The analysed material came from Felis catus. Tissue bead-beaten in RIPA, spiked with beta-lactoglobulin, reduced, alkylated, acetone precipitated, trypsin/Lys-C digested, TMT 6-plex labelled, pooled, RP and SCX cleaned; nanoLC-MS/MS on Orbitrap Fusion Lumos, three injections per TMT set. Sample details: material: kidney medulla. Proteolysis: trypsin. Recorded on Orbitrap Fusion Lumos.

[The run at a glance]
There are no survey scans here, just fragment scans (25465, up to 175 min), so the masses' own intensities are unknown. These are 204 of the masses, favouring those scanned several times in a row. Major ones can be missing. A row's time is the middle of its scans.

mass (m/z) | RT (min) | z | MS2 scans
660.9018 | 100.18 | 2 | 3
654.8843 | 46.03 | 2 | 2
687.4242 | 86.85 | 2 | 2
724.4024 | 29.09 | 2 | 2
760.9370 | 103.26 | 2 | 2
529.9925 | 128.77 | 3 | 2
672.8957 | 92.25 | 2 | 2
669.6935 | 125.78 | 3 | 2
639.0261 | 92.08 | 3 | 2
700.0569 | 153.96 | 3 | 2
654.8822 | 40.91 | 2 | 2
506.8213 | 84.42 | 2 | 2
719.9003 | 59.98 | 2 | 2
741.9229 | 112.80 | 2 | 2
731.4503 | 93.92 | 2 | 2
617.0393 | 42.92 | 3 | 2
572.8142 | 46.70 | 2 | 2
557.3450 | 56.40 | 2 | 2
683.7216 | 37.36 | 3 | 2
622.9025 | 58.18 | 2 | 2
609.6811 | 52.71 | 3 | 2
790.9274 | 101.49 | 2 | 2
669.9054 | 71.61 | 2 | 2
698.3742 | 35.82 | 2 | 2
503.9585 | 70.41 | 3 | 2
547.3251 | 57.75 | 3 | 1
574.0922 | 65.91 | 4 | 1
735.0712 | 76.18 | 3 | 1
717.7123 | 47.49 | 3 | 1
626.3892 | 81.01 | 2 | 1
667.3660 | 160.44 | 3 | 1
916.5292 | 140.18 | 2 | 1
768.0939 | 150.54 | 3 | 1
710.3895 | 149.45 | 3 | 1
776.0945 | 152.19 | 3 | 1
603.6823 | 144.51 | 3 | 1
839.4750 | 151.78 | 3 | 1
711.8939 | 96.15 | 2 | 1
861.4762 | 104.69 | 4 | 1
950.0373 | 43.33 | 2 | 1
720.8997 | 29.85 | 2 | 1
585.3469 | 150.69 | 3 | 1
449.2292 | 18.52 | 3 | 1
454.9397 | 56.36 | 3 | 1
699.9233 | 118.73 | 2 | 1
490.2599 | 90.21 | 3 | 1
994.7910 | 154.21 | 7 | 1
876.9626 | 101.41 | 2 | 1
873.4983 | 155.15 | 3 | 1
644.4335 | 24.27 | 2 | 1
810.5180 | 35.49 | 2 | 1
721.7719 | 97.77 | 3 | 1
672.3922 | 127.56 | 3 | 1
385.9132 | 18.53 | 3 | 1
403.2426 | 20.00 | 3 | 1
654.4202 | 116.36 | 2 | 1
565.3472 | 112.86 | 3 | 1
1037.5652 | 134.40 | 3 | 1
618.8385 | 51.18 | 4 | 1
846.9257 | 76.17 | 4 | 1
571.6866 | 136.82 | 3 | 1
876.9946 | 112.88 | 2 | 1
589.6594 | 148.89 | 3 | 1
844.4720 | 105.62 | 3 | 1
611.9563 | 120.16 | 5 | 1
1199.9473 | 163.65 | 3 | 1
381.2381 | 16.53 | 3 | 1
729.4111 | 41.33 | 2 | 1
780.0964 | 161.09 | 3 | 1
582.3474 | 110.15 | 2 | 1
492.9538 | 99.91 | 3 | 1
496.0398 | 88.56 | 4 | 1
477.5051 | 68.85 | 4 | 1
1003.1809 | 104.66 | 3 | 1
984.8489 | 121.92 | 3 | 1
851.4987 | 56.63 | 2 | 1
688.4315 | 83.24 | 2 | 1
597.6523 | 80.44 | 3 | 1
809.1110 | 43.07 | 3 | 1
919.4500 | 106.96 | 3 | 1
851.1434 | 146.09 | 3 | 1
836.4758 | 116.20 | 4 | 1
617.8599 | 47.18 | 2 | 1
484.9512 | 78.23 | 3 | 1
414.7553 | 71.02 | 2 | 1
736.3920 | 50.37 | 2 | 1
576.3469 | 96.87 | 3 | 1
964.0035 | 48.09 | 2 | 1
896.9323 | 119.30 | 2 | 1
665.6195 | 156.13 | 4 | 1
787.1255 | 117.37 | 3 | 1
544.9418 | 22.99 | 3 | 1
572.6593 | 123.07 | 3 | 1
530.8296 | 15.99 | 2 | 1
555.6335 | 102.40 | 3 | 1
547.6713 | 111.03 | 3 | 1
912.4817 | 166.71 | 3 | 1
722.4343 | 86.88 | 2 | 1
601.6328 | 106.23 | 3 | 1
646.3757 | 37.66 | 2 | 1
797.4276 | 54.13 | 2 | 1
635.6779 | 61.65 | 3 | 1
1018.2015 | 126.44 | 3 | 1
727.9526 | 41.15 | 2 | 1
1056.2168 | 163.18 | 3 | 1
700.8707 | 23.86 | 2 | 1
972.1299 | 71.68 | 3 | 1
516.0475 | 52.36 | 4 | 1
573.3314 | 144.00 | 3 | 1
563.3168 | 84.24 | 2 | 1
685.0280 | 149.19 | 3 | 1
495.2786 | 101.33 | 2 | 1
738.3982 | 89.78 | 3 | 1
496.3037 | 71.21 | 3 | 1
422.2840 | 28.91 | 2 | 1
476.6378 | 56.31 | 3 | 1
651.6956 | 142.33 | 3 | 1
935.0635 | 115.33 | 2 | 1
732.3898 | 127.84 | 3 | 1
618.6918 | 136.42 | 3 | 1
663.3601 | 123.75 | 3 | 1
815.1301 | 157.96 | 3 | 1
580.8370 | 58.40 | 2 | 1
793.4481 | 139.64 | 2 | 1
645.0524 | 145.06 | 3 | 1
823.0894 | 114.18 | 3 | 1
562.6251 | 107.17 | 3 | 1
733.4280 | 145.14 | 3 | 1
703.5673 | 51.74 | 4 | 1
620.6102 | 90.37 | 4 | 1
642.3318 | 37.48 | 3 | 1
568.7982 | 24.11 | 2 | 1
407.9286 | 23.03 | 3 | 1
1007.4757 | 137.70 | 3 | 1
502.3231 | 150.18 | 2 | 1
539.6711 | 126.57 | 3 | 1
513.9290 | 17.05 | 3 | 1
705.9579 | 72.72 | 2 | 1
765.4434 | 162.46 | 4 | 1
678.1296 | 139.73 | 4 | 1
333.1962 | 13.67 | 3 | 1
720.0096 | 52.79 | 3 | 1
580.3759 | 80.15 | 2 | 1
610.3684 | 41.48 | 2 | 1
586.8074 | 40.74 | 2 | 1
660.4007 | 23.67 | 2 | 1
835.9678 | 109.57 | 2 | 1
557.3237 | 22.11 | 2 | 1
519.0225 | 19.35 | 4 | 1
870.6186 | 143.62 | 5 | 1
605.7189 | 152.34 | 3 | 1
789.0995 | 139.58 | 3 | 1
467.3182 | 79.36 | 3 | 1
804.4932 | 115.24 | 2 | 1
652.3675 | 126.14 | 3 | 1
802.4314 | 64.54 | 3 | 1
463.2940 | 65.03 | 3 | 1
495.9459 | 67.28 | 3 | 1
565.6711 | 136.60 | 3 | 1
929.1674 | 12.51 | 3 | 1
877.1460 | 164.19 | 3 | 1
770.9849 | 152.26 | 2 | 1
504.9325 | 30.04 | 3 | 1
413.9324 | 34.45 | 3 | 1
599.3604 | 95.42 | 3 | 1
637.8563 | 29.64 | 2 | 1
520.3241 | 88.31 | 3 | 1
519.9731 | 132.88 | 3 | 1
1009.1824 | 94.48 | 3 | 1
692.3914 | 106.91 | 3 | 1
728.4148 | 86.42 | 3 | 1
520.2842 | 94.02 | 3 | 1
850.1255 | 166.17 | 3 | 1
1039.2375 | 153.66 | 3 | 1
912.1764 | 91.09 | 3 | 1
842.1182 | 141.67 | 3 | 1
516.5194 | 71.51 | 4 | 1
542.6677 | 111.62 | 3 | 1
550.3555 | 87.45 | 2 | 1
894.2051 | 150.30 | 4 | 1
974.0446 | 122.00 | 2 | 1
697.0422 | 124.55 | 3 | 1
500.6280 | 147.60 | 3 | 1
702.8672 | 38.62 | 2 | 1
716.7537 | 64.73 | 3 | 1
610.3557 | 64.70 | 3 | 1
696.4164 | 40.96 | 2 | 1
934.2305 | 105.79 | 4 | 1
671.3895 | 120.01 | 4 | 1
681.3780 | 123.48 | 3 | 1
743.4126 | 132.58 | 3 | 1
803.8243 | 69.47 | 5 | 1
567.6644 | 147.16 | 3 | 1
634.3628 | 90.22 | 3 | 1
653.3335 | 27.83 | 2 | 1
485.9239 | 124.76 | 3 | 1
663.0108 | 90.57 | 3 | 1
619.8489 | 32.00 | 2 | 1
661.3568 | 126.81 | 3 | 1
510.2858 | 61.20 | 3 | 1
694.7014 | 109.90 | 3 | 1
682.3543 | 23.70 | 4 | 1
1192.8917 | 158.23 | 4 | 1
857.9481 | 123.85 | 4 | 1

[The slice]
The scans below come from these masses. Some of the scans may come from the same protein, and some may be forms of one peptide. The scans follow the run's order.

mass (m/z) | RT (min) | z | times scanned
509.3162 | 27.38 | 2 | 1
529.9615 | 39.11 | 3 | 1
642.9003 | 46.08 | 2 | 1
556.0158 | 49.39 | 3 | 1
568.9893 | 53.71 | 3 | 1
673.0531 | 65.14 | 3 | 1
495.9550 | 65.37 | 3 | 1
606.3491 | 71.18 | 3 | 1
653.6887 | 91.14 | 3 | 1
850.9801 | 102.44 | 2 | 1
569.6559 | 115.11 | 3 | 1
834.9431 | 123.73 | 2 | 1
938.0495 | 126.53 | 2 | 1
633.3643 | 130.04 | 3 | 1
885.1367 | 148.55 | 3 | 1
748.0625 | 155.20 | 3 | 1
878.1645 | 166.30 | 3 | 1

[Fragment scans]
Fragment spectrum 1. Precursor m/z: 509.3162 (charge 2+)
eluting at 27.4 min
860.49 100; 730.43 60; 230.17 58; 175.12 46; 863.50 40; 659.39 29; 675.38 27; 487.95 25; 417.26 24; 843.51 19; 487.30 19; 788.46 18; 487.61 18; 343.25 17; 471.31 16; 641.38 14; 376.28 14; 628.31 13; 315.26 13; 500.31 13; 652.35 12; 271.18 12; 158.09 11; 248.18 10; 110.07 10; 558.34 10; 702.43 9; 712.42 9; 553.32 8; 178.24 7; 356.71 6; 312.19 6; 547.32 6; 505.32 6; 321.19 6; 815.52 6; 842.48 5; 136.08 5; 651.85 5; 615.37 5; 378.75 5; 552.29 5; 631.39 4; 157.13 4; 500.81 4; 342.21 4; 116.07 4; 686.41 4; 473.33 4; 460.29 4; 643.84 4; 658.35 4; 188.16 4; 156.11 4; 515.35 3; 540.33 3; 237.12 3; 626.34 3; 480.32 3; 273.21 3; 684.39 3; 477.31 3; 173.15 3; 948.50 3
Identified fragments: y_1-17 158.09, y_1 175.12, cleaved tag 230.17, y_2-17 271.18, a_1 315.26, y_3-17 342.21, b_1 343.25, y_4 460.29, b_2 471.31, prec-18^2+ 500.31, prec-17^2+ 500.81, b_3-18 540.33, y_5 547.32, b_3 558.34, a_4 631.39, b_4-18 641.38, y_6-17 658.35, b_4 659.39, y_6 675.38, a_5 702.43, b_5-18 712.42, b_5 730.43, a_6 815.52, b_6 843.51
Proposed sequence: [TMT6plex]-IQSTALR, probability 0.99
Source protein: Acetyl-CoA carboxylase 1 (ACACA, A0ABI8ACI9)

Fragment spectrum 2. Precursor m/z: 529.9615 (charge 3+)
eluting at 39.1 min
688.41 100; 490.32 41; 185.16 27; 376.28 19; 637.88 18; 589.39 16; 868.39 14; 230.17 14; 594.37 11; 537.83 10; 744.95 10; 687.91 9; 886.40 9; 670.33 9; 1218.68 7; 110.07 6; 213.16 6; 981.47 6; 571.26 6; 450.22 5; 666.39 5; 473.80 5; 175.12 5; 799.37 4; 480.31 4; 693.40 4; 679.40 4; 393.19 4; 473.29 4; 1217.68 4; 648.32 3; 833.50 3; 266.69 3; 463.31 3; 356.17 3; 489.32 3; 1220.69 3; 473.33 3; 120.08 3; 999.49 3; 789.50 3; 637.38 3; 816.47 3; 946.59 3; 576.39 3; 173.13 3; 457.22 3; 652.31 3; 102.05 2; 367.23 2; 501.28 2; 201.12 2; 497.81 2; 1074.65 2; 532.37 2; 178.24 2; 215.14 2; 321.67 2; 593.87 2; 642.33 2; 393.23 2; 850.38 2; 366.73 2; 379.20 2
Identified fragments: imm. E 102.05, imm. H 110.07, imm. F 120.08, cleaved tag 230.17, b_3 356.17, y_1 376.28, b_4 457.22, y_2-17 473.29, y_2 490.32, b_5 571.26, y_3 589.39, a_6 642.33, b_6-18 652.31, b_6 670.33, y_5 789.50, b_7 799.37, b_8-18 868.39, b_8 886.40, b_9-18 981.47, b_9 999.49
Proposed sequence: FAHTNVESLVNK[TMT6plex], probability 0.99
Source protein: Protein disulfide-isomerase (PDIA3, A0ABI8ACP4)

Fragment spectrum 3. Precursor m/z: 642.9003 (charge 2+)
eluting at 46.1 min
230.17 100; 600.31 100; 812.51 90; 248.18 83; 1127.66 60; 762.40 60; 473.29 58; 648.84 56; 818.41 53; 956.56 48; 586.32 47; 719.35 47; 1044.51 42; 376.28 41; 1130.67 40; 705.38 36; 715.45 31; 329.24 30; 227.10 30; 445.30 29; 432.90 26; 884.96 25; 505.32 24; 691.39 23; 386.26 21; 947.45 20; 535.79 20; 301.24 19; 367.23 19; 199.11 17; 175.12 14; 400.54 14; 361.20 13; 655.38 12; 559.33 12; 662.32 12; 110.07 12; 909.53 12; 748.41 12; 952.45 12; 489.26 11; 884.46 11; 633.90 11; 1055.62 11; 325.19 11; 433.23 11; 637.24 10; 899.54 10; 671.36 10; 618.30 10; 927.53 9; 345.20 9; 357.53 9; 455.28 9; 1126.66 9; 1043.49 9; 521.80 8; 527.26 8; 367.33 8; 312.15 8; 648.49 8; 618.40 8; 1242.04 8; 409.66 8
Identified fragments: cleaved tag 230.17, a_1 301.24, b_1 329.24, y_1 376.28, b_2 386.26, a_3 445.30, b_3-18 455.28, b_3 473.29, y_2 505.32, y_3 618.40, prec-18^2+ 633.90, y_4 715.45, y_5 812.51, y_6 899.54, b_7 909.53, y_7 956.56
Proposed sequence: [TMT6plex]-VGSPPLEK[TMT6plex], probability 0.99
Source protein: Trifunctional enzyme subunit beta, mitochondrial (HADHB, A0ABI7XL76)

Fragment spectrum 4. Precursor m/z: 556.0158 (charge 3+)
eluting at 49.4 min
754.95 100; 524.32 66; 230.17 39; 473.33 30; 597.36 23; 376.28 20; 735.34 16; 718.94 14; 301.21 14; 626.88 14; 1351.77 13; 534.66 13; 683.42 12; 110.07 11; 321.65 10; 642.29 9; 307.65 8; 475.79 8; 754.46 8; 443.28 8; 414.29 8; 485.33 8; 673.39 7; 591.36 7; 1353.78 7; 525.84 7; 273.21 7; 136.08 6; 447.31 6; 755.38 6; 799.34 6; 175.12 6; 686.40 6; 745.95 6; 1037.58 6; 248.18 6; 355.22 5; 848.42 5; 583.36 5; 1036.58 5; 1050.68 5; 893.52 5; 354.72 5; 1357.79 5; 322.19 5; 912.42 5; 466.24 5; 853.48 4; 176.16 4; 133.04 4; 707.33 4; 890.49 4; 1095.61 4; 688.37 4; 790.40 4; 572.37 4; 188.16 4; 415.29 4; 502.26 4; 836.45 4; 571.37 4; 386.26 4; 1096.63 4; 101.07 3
Identified fragments: imm. Y 136.08, cleaved tag 230.17, a_1 273.21, b_1 301.21, y_1 376.28, b_2 414.29, y_2 473.33, b_3 485.33, y_5^2+ 525.84, y_6^2+ 591.36, b_7^2+ 597.36, y_7^2+ 626.88, b_5 673.39, y_8^2+ 683.42, b_6 836.45, y_5 1050.68
Proposed sequence: [TMT6plex]-ALAMGYK[TMT6plex]PK[TMT6plex], probability 0.99
Source protein: Trifunctional enzyme subunit beta, mitochondrial (HADHB, A0ABI7XL76)
Likely also present: [TMT6plex]-HDC[Carbamidomethyl]LLGM[Oxidation]EFSGR, 3+, precursor 556.27. Ions: y_1 175.12, y_4 466.24, b_3 642.29, y_7 799.34, y_8 912.42

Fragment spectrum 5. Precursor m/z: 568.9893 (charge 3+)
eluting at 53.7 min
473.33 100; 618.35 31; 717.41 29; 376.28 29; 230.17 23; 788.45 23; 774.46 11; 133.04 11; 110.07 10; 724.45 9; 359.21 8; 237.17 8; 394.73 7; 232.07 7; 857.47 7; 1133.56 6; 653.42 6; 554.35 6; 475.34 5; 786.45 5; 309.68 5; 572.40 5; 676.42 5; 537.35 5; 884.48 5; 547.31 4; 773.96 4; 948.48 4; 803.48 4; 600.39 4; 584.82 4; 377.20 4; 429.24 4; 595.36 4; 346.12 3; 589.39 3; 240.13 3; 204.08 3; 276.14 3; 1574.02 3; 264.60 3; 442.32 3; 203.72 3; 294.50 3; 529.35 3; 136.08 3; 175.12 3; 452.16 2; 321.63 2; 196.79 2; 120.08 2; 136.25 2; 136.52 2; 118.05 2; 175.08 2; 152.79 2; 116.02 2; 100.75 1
Identified fragments: imm. C(cam) 133.04, int(AC[Carbamidomethyl]-28) 204.08, cleaved tag 230.17, int(AC[Carbamidomethyl]) 232.07, y_2^2+ 237.17, int(C[Carbamidomethyl]AN) 346.12, y_1 376.28, b_1 377.20, y_2 473.33, b_3 547.31, b_4-64 554.35, y_3 572.40, b_4 618.35, b_5-64 653.42, b_5 717.41, b_6-64 724.45, b_6 788.45, b_7-64 884.48, b_7 948.48, b_9 1133.56
Proposed sequence: [TMT6plex]-M[Oxidation]VAAVAC[Carbamidomethyl]ANVPK[TMT6plex], probability 0.99
Source protein: methylcrotonoyl-CoA carboxylase (MCCC2, A0ABI8ABF5)

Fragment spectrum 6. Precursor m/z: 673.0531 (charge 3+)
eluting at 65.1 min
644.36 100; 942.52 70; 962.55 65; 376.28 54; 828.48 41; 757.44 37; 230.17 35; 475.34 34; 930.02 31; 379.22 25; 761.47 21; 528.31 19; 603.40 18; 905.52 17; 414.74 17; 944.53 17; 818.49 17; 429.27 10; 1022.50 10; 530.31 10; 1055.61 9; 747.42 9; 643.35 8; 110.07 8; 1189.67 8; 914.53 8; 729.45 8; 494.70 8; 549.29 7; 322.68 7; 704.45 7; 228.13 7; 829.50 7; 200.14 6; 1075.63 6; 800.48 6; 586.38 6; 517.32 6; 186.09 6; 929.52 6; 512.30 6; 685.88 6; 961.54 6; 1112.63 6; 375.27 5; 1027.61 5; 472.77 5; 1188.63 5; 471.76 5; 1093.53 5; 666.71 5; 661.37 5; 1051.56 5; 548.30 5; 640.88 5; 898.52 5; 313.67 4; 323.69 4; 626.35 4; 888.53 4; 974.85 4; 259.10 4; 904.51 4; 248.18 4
Identified fragments: int(AN) 186.09, int(NL-28) 200.14, int(NL) 228.13, cleaved tag 230.17, int(GSGG) 259.10, y_1 376.28, b_3 429.27, y_8-18^2+ 472.77, y_2 475.34, b_4-18 512.30, b_4 530.31, y_3-17 586.38, y_3 603.40, b_5-18 626.35, b_5 644.36, y_4 704.45, a_6 729.45, b_6 757.44, y_5 761.47, y_6-18 800.48, y_6 818.49, b_7 828.48, y_7 905.52, a_8 914.53, b_8 942.52, y_8-18 944.53, y_8 962.55, a_9 1027.61, b_9 1055.61, y_9 1075.63, b_10 1112.63, y_10 1189.67
Proposed sequence: [TMT6plex]-AGATNLANIGSGGTQVK[TMT6plex], probability 0.99
Source protein: Replication protein A subunit (RPA1, A0ABI8AJ31)

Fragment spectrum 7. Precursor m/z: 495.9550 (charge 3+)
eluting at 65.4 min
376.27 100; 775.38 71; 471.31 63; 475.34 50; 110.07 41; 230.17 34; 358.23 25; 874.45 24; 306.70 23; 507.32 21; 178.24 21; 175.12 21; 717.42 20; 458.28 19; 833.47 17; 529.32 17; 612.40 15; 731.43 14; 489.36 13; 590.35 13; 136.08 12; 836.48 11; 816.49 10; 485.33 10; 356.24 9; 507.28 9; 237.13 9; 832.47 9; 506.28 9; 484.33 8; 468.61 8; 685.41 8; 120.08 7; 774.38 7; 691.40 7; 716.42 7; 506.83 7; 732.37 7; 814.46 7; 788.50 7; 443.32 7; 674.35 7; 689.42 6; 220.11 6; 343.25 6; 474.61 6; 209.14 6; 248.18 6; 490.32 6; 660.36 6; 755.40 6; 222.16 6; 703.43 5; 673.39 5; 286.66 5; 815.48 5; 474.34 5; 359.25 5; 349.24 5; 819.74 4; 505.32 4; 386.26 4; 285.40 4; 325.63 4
Identified fragments: imm. H 110.07, int(VH-28) 209.14, cleaved tag 230.17, int(VH) 237.13, y_3^2+ 306.70, b_1 343.25, y_4^2+ 356.24, y_1-17 359.25, y_1 376.27, b_2 458.28, y_2 475.34, y_7-17^2+ 506.28, b_3 529.32, y_3 612.40, b_4 660.36, b_5 775.38, b_6 874.45
Proposed sequence: [TMT6plex]-IDAMDVHVK[TMT6plex], probability 0.99
Source protein: EGF-like domain-containing protein (LRP1, A0ABI7YCZ1)

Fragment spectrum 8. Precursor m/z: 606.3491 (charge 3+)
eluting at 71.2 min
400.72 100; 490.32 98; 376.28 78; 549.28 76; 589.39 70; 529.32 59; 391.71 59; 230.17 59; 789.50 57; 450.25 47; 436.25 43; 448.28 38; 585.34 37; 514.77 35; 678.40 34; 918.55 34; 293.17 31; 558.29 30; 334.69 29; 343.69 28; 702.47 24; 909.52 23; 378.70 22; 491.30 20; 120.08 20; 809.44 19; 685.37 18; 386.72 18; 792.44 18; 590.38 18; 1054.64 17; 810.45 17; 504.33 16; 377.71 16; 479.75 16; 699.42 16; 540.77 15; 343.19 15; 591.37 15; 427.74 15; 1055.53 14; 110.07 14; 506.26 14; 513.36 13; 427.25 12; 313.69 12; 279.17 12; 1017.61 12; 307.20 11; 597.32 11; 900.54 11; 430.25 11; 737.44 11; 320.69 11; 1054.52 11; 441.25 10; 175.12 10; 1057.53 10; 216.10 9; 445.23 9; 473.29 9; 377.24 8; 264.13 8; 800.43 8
Compared with scan 2, this peptide measures about 229.16 Da heavier. The peaks in common include that scan's y_1, y_2, y_3 and y_5. Moved by the same mass: that scan's b_3 to 585.34, b_5 to 800.43.
Identified fragments: imm. H 110.07, imm. F 120.08, int(TN) 216.10, cleaved tag 230.17, b_3^2+ 293.17, b_4-18^2+ 334.69, b_4^2+ 343.69, y_1 376.28, b_1 377.24, b_5-18^2+ 391.71, b_5^2+ 400.72, b_6-18^2+ 441.25, b_2 448.28, b_6^2+ 450.25, y_2-17 473.29, y_2 490.32, b_7-17^2+ 506.26, b_7^2+ 514.77, b_8-18^2+ 549.28, b_8^2+ 558.29, b_3 585.34, y_3 589.39, y_4 702.47, y_5 789.50, b_5 800.43, y_6-18 900.54, y_6 918.55, y_7 1017.61
Proposed sequence: [TMT6plex]-FAHTNVESLVNK[TMT6plex], probability 0.99
Source protein: Protein disulfide-isomerase (PDIA3, A0ABI8ACP4)

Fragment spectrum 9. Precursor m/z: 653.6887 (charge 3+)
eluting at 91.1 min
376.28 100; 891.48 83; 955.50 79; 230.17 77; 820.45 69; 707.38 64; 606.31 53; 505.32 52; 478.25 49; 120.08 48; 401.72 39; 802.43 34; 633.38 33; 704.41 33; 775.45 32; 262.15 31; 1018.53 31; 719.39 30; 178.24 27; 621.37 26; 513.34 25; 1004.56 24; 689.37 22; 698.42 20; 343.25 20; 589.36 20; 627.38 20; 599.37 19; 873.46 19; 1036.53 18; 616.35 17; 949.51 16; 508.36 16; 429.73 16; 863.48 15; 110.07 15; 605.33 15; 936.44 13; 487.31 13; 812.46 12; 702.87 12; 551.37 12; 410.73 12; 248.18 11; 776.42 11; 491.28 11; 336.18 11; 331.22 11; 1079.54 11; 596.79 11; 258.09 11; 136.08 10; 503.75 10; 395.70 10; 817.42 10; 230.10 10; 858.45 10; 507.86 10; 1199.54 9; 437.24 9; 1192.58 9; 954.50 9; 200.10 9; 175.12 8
Identified fragments: imm. H 110.07, imm. F 120.08, int(PC[Carbamidomethyl]-28) 230.10, cleaved tag 230.17, int(PC[Carbamidomethyl]) 258.09, y_1 376.28, y_5^2+ 429.73, y_6^2+ 478.25, b_2 491.28, y_2 513.34, b_3 606.31, y_3 627.38, y_4 698.42, b_4 719.39, b_5-18 802.43, b_5 820.45, y_5 858.45, a_6 863.48, b_6-18 873.46, b_6 891.48, y_6 955.50, b_7 1004.56
Proposed sequence: [TMT6plex]-NFDLTAIPC[Carbamidomethyl]ANHK[TMT6plex], probability 0.99
Source protein: Acetyl-CoA carboxylase 1 (ACACA, A0ABI8ACI9)

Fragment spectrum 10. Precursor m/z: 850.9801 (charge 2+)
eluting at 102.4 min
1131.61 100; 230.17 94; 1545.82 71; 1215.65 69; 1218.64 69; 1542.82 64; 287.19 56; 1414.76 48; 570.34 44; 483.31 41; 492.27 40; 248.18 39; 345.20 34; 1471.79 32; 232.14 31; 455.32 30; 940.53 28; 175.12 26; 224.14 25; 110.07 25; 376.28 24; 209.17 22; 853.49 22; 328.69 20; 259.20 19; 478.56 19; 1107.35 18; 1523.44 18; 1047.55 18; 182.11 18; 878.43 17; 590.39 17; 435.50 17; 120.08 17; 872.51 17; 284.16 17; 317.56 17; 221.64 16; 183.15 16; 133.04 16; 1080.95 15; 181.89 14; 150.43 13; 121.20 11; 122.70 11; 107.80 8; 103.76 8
Identified fragments: imm. F 120.08, y_1 175.12, cleaved tag 230.17, a_1 259.20, int(PVS) 284.16, b_1 287.19, a_3 455.32, b_3 483.31, b_4 570.34, b_7 853.49, b_8 940.53, y_10 1131.61, b_10 1215.65, y_11 1218.64, y_13 1414.76
Proposed sequence: [TMT6plex]-GPVSPSVSFQPLTR, probability 0.99
Source protein: Caspase recruitment domain-containing protein (MAVS, A0ABI8AKZ1)

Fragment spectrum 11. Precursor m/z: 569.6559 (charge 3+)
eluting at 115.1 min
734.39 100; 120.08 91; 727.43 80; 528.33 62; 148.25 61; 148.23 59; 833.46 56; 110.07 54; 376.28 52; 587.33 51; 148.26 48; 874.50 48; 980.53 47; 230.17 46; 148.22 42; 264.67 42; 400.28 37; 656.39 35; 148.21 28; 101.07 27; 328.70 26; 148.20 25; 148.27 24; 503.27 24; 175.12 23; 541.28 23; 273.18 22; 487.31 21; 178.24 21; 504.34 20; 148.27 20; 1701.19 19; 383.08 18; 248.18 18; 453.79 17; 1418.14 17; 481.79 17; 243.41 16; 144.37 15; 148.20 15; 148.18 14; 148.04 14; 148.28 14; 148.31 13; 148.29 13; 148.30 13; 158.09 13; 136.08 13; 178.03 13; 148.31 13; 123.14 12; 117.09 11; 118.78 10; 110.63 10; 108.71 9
Identified fragments: imm. Q 101.07, imm. F 120.08, y_1-17 158.09, y_1 175.12, cleaved tag 230.17, b_2 400.28, b_3 528.33, y_5 587.33, b_4 656.39, b_5 727.43, y_6 734.39, y_7 833.46, b_6 874.50, y_8 980.53
Proposed sequence: [TMT6plex]-AVQQAFVFGQNLR, probability 0.99
Source protein: RanBD1 domain-containing protein (RANBP3, A0ABI7ZWW3)

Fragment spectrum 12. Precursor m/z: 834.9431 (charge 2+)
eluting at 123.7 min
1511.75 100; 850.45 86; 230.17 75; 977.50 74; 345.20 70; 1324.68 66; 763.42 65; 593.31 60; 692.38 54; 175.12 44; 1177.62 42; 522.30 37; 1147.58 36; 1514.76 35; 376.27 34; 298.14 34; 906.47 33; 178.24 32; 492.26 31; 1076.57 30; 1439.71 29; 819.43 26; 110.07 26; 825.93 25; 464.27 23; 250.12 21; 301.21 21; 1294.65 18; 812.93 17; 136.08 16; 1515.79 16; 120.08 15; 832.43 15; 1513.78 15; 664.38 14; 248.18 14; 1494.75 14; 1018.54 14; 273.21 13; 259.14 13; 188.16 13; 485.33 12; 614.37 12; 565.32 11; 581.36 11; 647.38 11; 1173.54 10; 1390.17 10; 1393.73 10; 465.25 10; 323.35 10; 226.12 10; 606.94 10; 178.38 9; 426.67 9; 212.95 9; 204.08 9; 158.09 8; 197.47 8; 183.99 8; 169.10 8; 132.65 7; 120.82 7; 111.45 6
Identified fragments: imm. F 120.08, y_1-17 158.09, int(PA) 169.10, y_1 175.12, cleaved tag 230.17, y_2-17 259.14, int(PAE) 298.14, b_1 345.20, a_2 464.27, b_2 492.26, y_4 522.30, a_3 565.32, b_3 593.31, a_4 664.38, b_4 692.38, b_5 763.42, y_7 819.43, prec-18^2+ 825.93, b_6-18 832.43, b_6 850.45, y_8 906.47, y_9 977.50, b_8 1018.54, y_10 1076.57, b_9 1147.58, y_11 1177.62, b_10 1294.65, y_12 1324.68
Proposed sequence: [TMT6plex]-DFTVASPAEFVTR, probability 0.99
Source protein: Acetyl-CoA carboxylase 1 (ACACA, A0ABI8ACI9)

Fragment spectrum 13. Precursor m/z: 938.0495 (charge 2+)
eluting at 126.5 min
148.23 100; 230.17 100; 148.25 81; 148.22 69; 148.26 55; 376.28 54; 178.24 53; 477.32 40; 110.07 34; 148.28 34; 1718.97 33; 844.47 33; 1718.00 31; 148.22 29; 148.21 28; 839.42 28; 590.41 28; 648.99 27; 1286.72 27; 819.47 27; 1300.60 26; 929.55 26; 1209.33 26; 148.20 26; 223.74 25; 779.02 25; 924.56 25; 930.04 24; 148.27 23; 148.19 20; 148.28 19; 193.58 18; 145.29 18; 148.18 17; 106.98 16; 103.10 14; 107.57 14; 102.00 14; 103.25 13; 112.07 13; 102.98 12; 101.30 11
Identified fragments: cleaved tag 230.17, y_1 376.28, y_2 477.32, y_3 590.41, y_5 819.47, b_6 844.47
Proposed sequence: [TMT6plex]-AQTSLNVLNDLTK[TMT6plex], probability 0.90
Source protein: Utrophin (UTRN, A0ABI7X2K6)

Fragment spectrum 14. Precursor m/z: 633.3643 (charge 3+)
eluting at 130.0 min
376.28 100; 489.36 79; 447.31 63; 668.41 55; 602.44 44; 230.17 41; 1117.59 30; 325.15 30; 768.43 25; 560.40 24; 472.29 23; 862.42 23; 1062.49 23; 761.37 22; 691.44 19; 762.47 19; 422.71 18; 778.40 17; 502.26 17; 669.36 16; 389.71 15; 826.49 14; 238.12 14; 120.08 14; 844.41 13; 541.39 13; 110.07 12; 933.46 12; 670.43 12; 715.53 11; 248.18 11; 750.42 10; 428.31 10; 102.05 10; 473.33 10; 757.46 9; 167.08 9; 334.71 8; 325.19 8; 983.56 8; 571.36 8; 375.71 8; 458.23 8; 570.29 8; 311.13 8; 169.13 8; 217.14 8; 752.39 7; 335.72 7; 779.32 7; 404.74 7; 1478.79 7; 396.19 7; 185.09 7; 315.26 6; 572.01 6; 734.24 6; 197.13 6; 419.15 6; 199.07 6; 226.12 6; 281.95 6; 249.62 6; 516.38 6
Identified fragments: imm. E 102.05, cleaved tag 230.17, y_6^2+ 334.71, b_2 428.31, b_3 541.39, y_5 571.36, y_6 668.41, b_4 670.43, b_5 757.46, b_6-18 826.49, y_9 983.56, b_9 1117.59
Proposed sequence: [TMT6plex]-VVLESSASDIPVLSPR, probability 0.99
Source protein: Utrophin (UTRN, A0ABI7X2K6)

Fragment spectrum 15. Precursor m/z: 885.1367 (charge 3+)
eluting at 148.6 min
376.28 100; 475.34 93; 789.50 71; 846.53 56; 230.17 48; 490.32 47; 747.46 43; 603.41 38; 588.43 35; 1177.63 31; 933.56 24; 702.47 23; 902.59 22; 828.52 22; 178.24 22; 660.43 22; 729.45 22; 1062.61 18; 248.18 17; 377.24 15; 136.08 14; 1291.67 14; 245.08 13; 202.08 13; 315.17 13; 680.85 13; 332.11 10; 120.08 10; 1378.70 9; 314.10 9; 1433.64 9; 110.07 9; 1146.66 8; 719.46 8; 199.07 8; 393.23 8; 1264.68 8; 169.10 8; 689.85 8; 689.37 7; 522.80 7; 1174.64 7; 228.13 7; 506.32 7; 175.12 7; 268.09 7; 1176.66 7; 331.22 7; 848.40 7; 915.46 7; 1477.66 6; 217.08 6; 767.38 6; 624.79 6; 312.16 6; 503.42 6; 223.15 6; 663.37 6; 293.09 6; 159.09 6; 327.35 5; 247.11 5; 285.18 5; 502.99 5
Identified fragments: imm. F 120.08, int(SE-18) 199.07, int(NS) 202.08, int(SE) 217.08, int(NL) 228.13, cleaved tag 230.17, int(ED) 245.08, int(SED-18) 314.10, int(ISN) 315.17, int(SED) 332.11, y_1 376.28, b_1 377.24, y_2 475.34, b_2 490.32, y_3 588.43, b_3 603.41, b_4 660.43, y_4 702.47, a_5 719.46, b_5-18 729.45, b_5 747.46, y_5 789.50, b_6-18 828.52, b_6 846.53, y_6 902.59, b_7 933.56, b_8 1062.61, y_8 1146.66, b_9 1177.63, b_10 1291.67, b_11 1378.70
Proposed sequence: [TMT6plex]-FIIGSVSEDNSEDEISNLVK[TMT6plex], probability 0.99
Source protein: Acetyl-CoA carboxylase 1 (ACACA, A0ABI8ACI9)

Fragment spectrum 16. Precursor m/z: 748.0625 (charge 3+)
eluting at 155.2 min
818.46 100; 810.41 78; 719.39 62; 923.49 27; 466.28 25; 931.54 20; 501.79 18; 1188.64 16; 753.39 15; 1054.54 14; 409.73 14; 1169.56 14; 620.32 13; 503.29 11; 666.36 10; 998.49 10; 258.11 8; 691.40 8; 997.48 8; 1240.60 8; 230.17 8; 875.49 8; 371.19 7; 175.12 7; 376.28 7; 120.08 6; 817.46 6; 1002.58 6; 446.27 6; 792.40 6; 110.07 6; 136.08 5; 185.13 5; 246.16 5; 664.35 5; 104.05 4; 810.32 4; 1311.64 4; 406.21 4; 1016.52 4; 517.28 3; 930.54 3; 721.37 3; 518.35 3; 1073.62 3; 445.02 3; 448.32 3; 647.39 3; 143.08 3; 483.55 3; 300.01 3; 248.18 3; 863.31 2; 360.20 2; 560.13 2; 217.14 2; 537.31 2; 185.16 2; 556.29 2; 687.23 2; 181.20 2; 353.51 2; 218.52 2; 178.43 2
Identified fragments: imm. M 104.05, imm. F 120.08, imm. Y 136.08, int(AA) 143.08, y_1 175.12, int(IA) 185.13, cleaved tag 230.17, y_2 246.16, int(AAD) 258.11, int(IAAD) 371.19, y_4 446.27, y_5 503.29, b_4 620.32, y_6 666.36, a_5 691.40, b_5 719.39, y_7 753.39, y_8-18 792.40, y_8 810.41, b_6 818.46, y_9 923.49, b_7 931.54, b_8 1002.58, y_10 1054.54, b_9 1073.62, y_11 1169.56, b_10 1188.64, y_12 1240.60, y_13 1311.64
Proposed sequence: [TMT6plex]-FEGGVVIAADMLGSYGSLAR, probability 0.99
Source protein: Proteasome subunit beta (PSMB4, A0ABI7Z798)

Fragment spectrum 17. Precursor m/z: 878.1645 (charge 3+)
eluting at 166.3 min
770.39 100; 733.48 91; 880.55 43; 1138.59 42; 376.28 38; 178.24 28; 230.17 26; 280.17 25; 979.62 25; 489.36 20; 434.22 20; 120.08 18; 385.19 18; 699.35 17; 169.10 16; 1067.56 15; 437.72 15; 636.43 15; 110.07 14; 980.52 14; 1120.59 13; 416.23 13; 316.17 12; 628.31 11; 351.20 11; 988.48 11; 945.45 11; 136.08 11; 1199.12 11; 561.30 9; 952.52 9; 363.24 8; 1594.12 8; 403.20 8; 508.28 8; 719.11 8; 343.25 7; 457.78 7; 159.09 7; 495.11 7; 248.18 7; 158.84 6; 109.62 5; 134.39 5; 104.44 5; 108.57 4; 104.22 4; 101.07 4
Identified fragments: imm. F 120.08, int(AP) 169.10, cleaved tag 230.17, int(PAF) 316.17, y_1 376.28, int(PAFS) 403.20, b_2 416.23, y_2 489.36, b_4 628.31, y_3 636.43, b_5 699.35, y_4 733.48, b_6 770.39, y_5 880.55, a_8 952.52, y_6 979.62, b_8 980.52, b_9 1067.56, b_10-18 1120.59, b_10 1138.59
Proposed sequence: [TMT6plex]-GEPDAAPLSAPAFSLVFPFLK[TMT6plex], probability 0.99
Source protein: TOG domain-containing protein (GCN1, A0ABI7ZU50)

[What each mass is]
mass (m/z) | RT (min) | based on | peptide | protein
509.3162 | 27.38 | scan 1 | [TMT6plex]-IQSTALR | ACACA
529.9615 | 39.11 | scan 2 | FAHTNVESLVNK[TMT6plex] | PDIA3
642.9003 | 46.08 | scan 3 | [TMT6plex]-VGSPPLEK[TMT6plex] | HADHB
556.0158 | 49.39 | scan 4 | [TMT6plex]-ALAMGYK[TMT6plex]PK[TMT6plex] | HADHB
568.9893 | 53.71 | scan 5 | [TMT6plex]-M[Oxidation]VAAVAC[Carbamidomethyl]ANVPK[TMT6plex] | MCCC2
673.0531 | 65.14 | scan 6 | [TMT6plex]-AGATNLANIGSGGTQVK[TMT6plex] | RPA1
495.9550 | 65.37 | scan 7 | [TMT6plex]-IDAMDVHVK[TMT6plex] | LRP1
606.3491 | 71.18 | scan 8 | [TMT6plex]-FAHTNVESLVNK[TMT6plex] | PDIA3
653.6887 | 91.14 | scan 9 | [TMT6plex]-NFDLTAIPC[Carbamidomethyl]ANHK[TMT6plex] | ACACA
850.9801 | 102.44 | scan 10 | [TMT6plex]-GPVSPSVSFQPLTR | MAVS
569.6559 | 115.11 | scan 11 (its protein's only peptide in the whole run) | [TMT6plex]-AVQQAFVFGQNLR | RANBP3 (rests on one peptide)
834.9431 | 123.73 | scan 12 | [TMT6plex]-DFTVASPAEFVTR | ACACA
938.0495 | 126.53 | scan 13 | [TMT6plex]-AQTSLNVLNDLTK[TMT6plex] | UTRN
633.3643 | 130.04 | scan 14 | [TMT6plex]-VVLESSASDIPVLSPR | UTRN
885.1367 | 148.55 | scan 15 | [TMT6plex]-FIIGSVSEDNSEDEISNLVK[TMT6plex] | ACACA
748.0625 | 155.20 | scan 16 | [TMT6plex]-FEGGVVIAADMLGSYGSLAR | PSMB4
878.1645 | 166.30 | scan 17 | [TMT6plex]-GEPDAAPLSAPAFSLVFPFLK[TMT6plex] | GCN1

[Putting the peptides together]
- Scans 1, 9, 12 and 15: 4 peptides of Acetyl-CoA carboxylase 1 (ACACA, A0ABI8ACI9). These scans cover residues 58-77, 138-150, 878-884 and 1427-1439 of its 2385 residues.
- Scans 3 and 4: 2 peptides of Trifunctional enzyme subunit beta, mitochondrial (HADHB, A0ABI7XL76). These scans cover residues 361-369 and 444-451 of its 509 residues.
- Scans 13 and 14: 2 peptides of Utrophin (UTRN, A0ABI7X2K6). These scans cover residues 933-945 and 2210-2225 of its 3436 residues.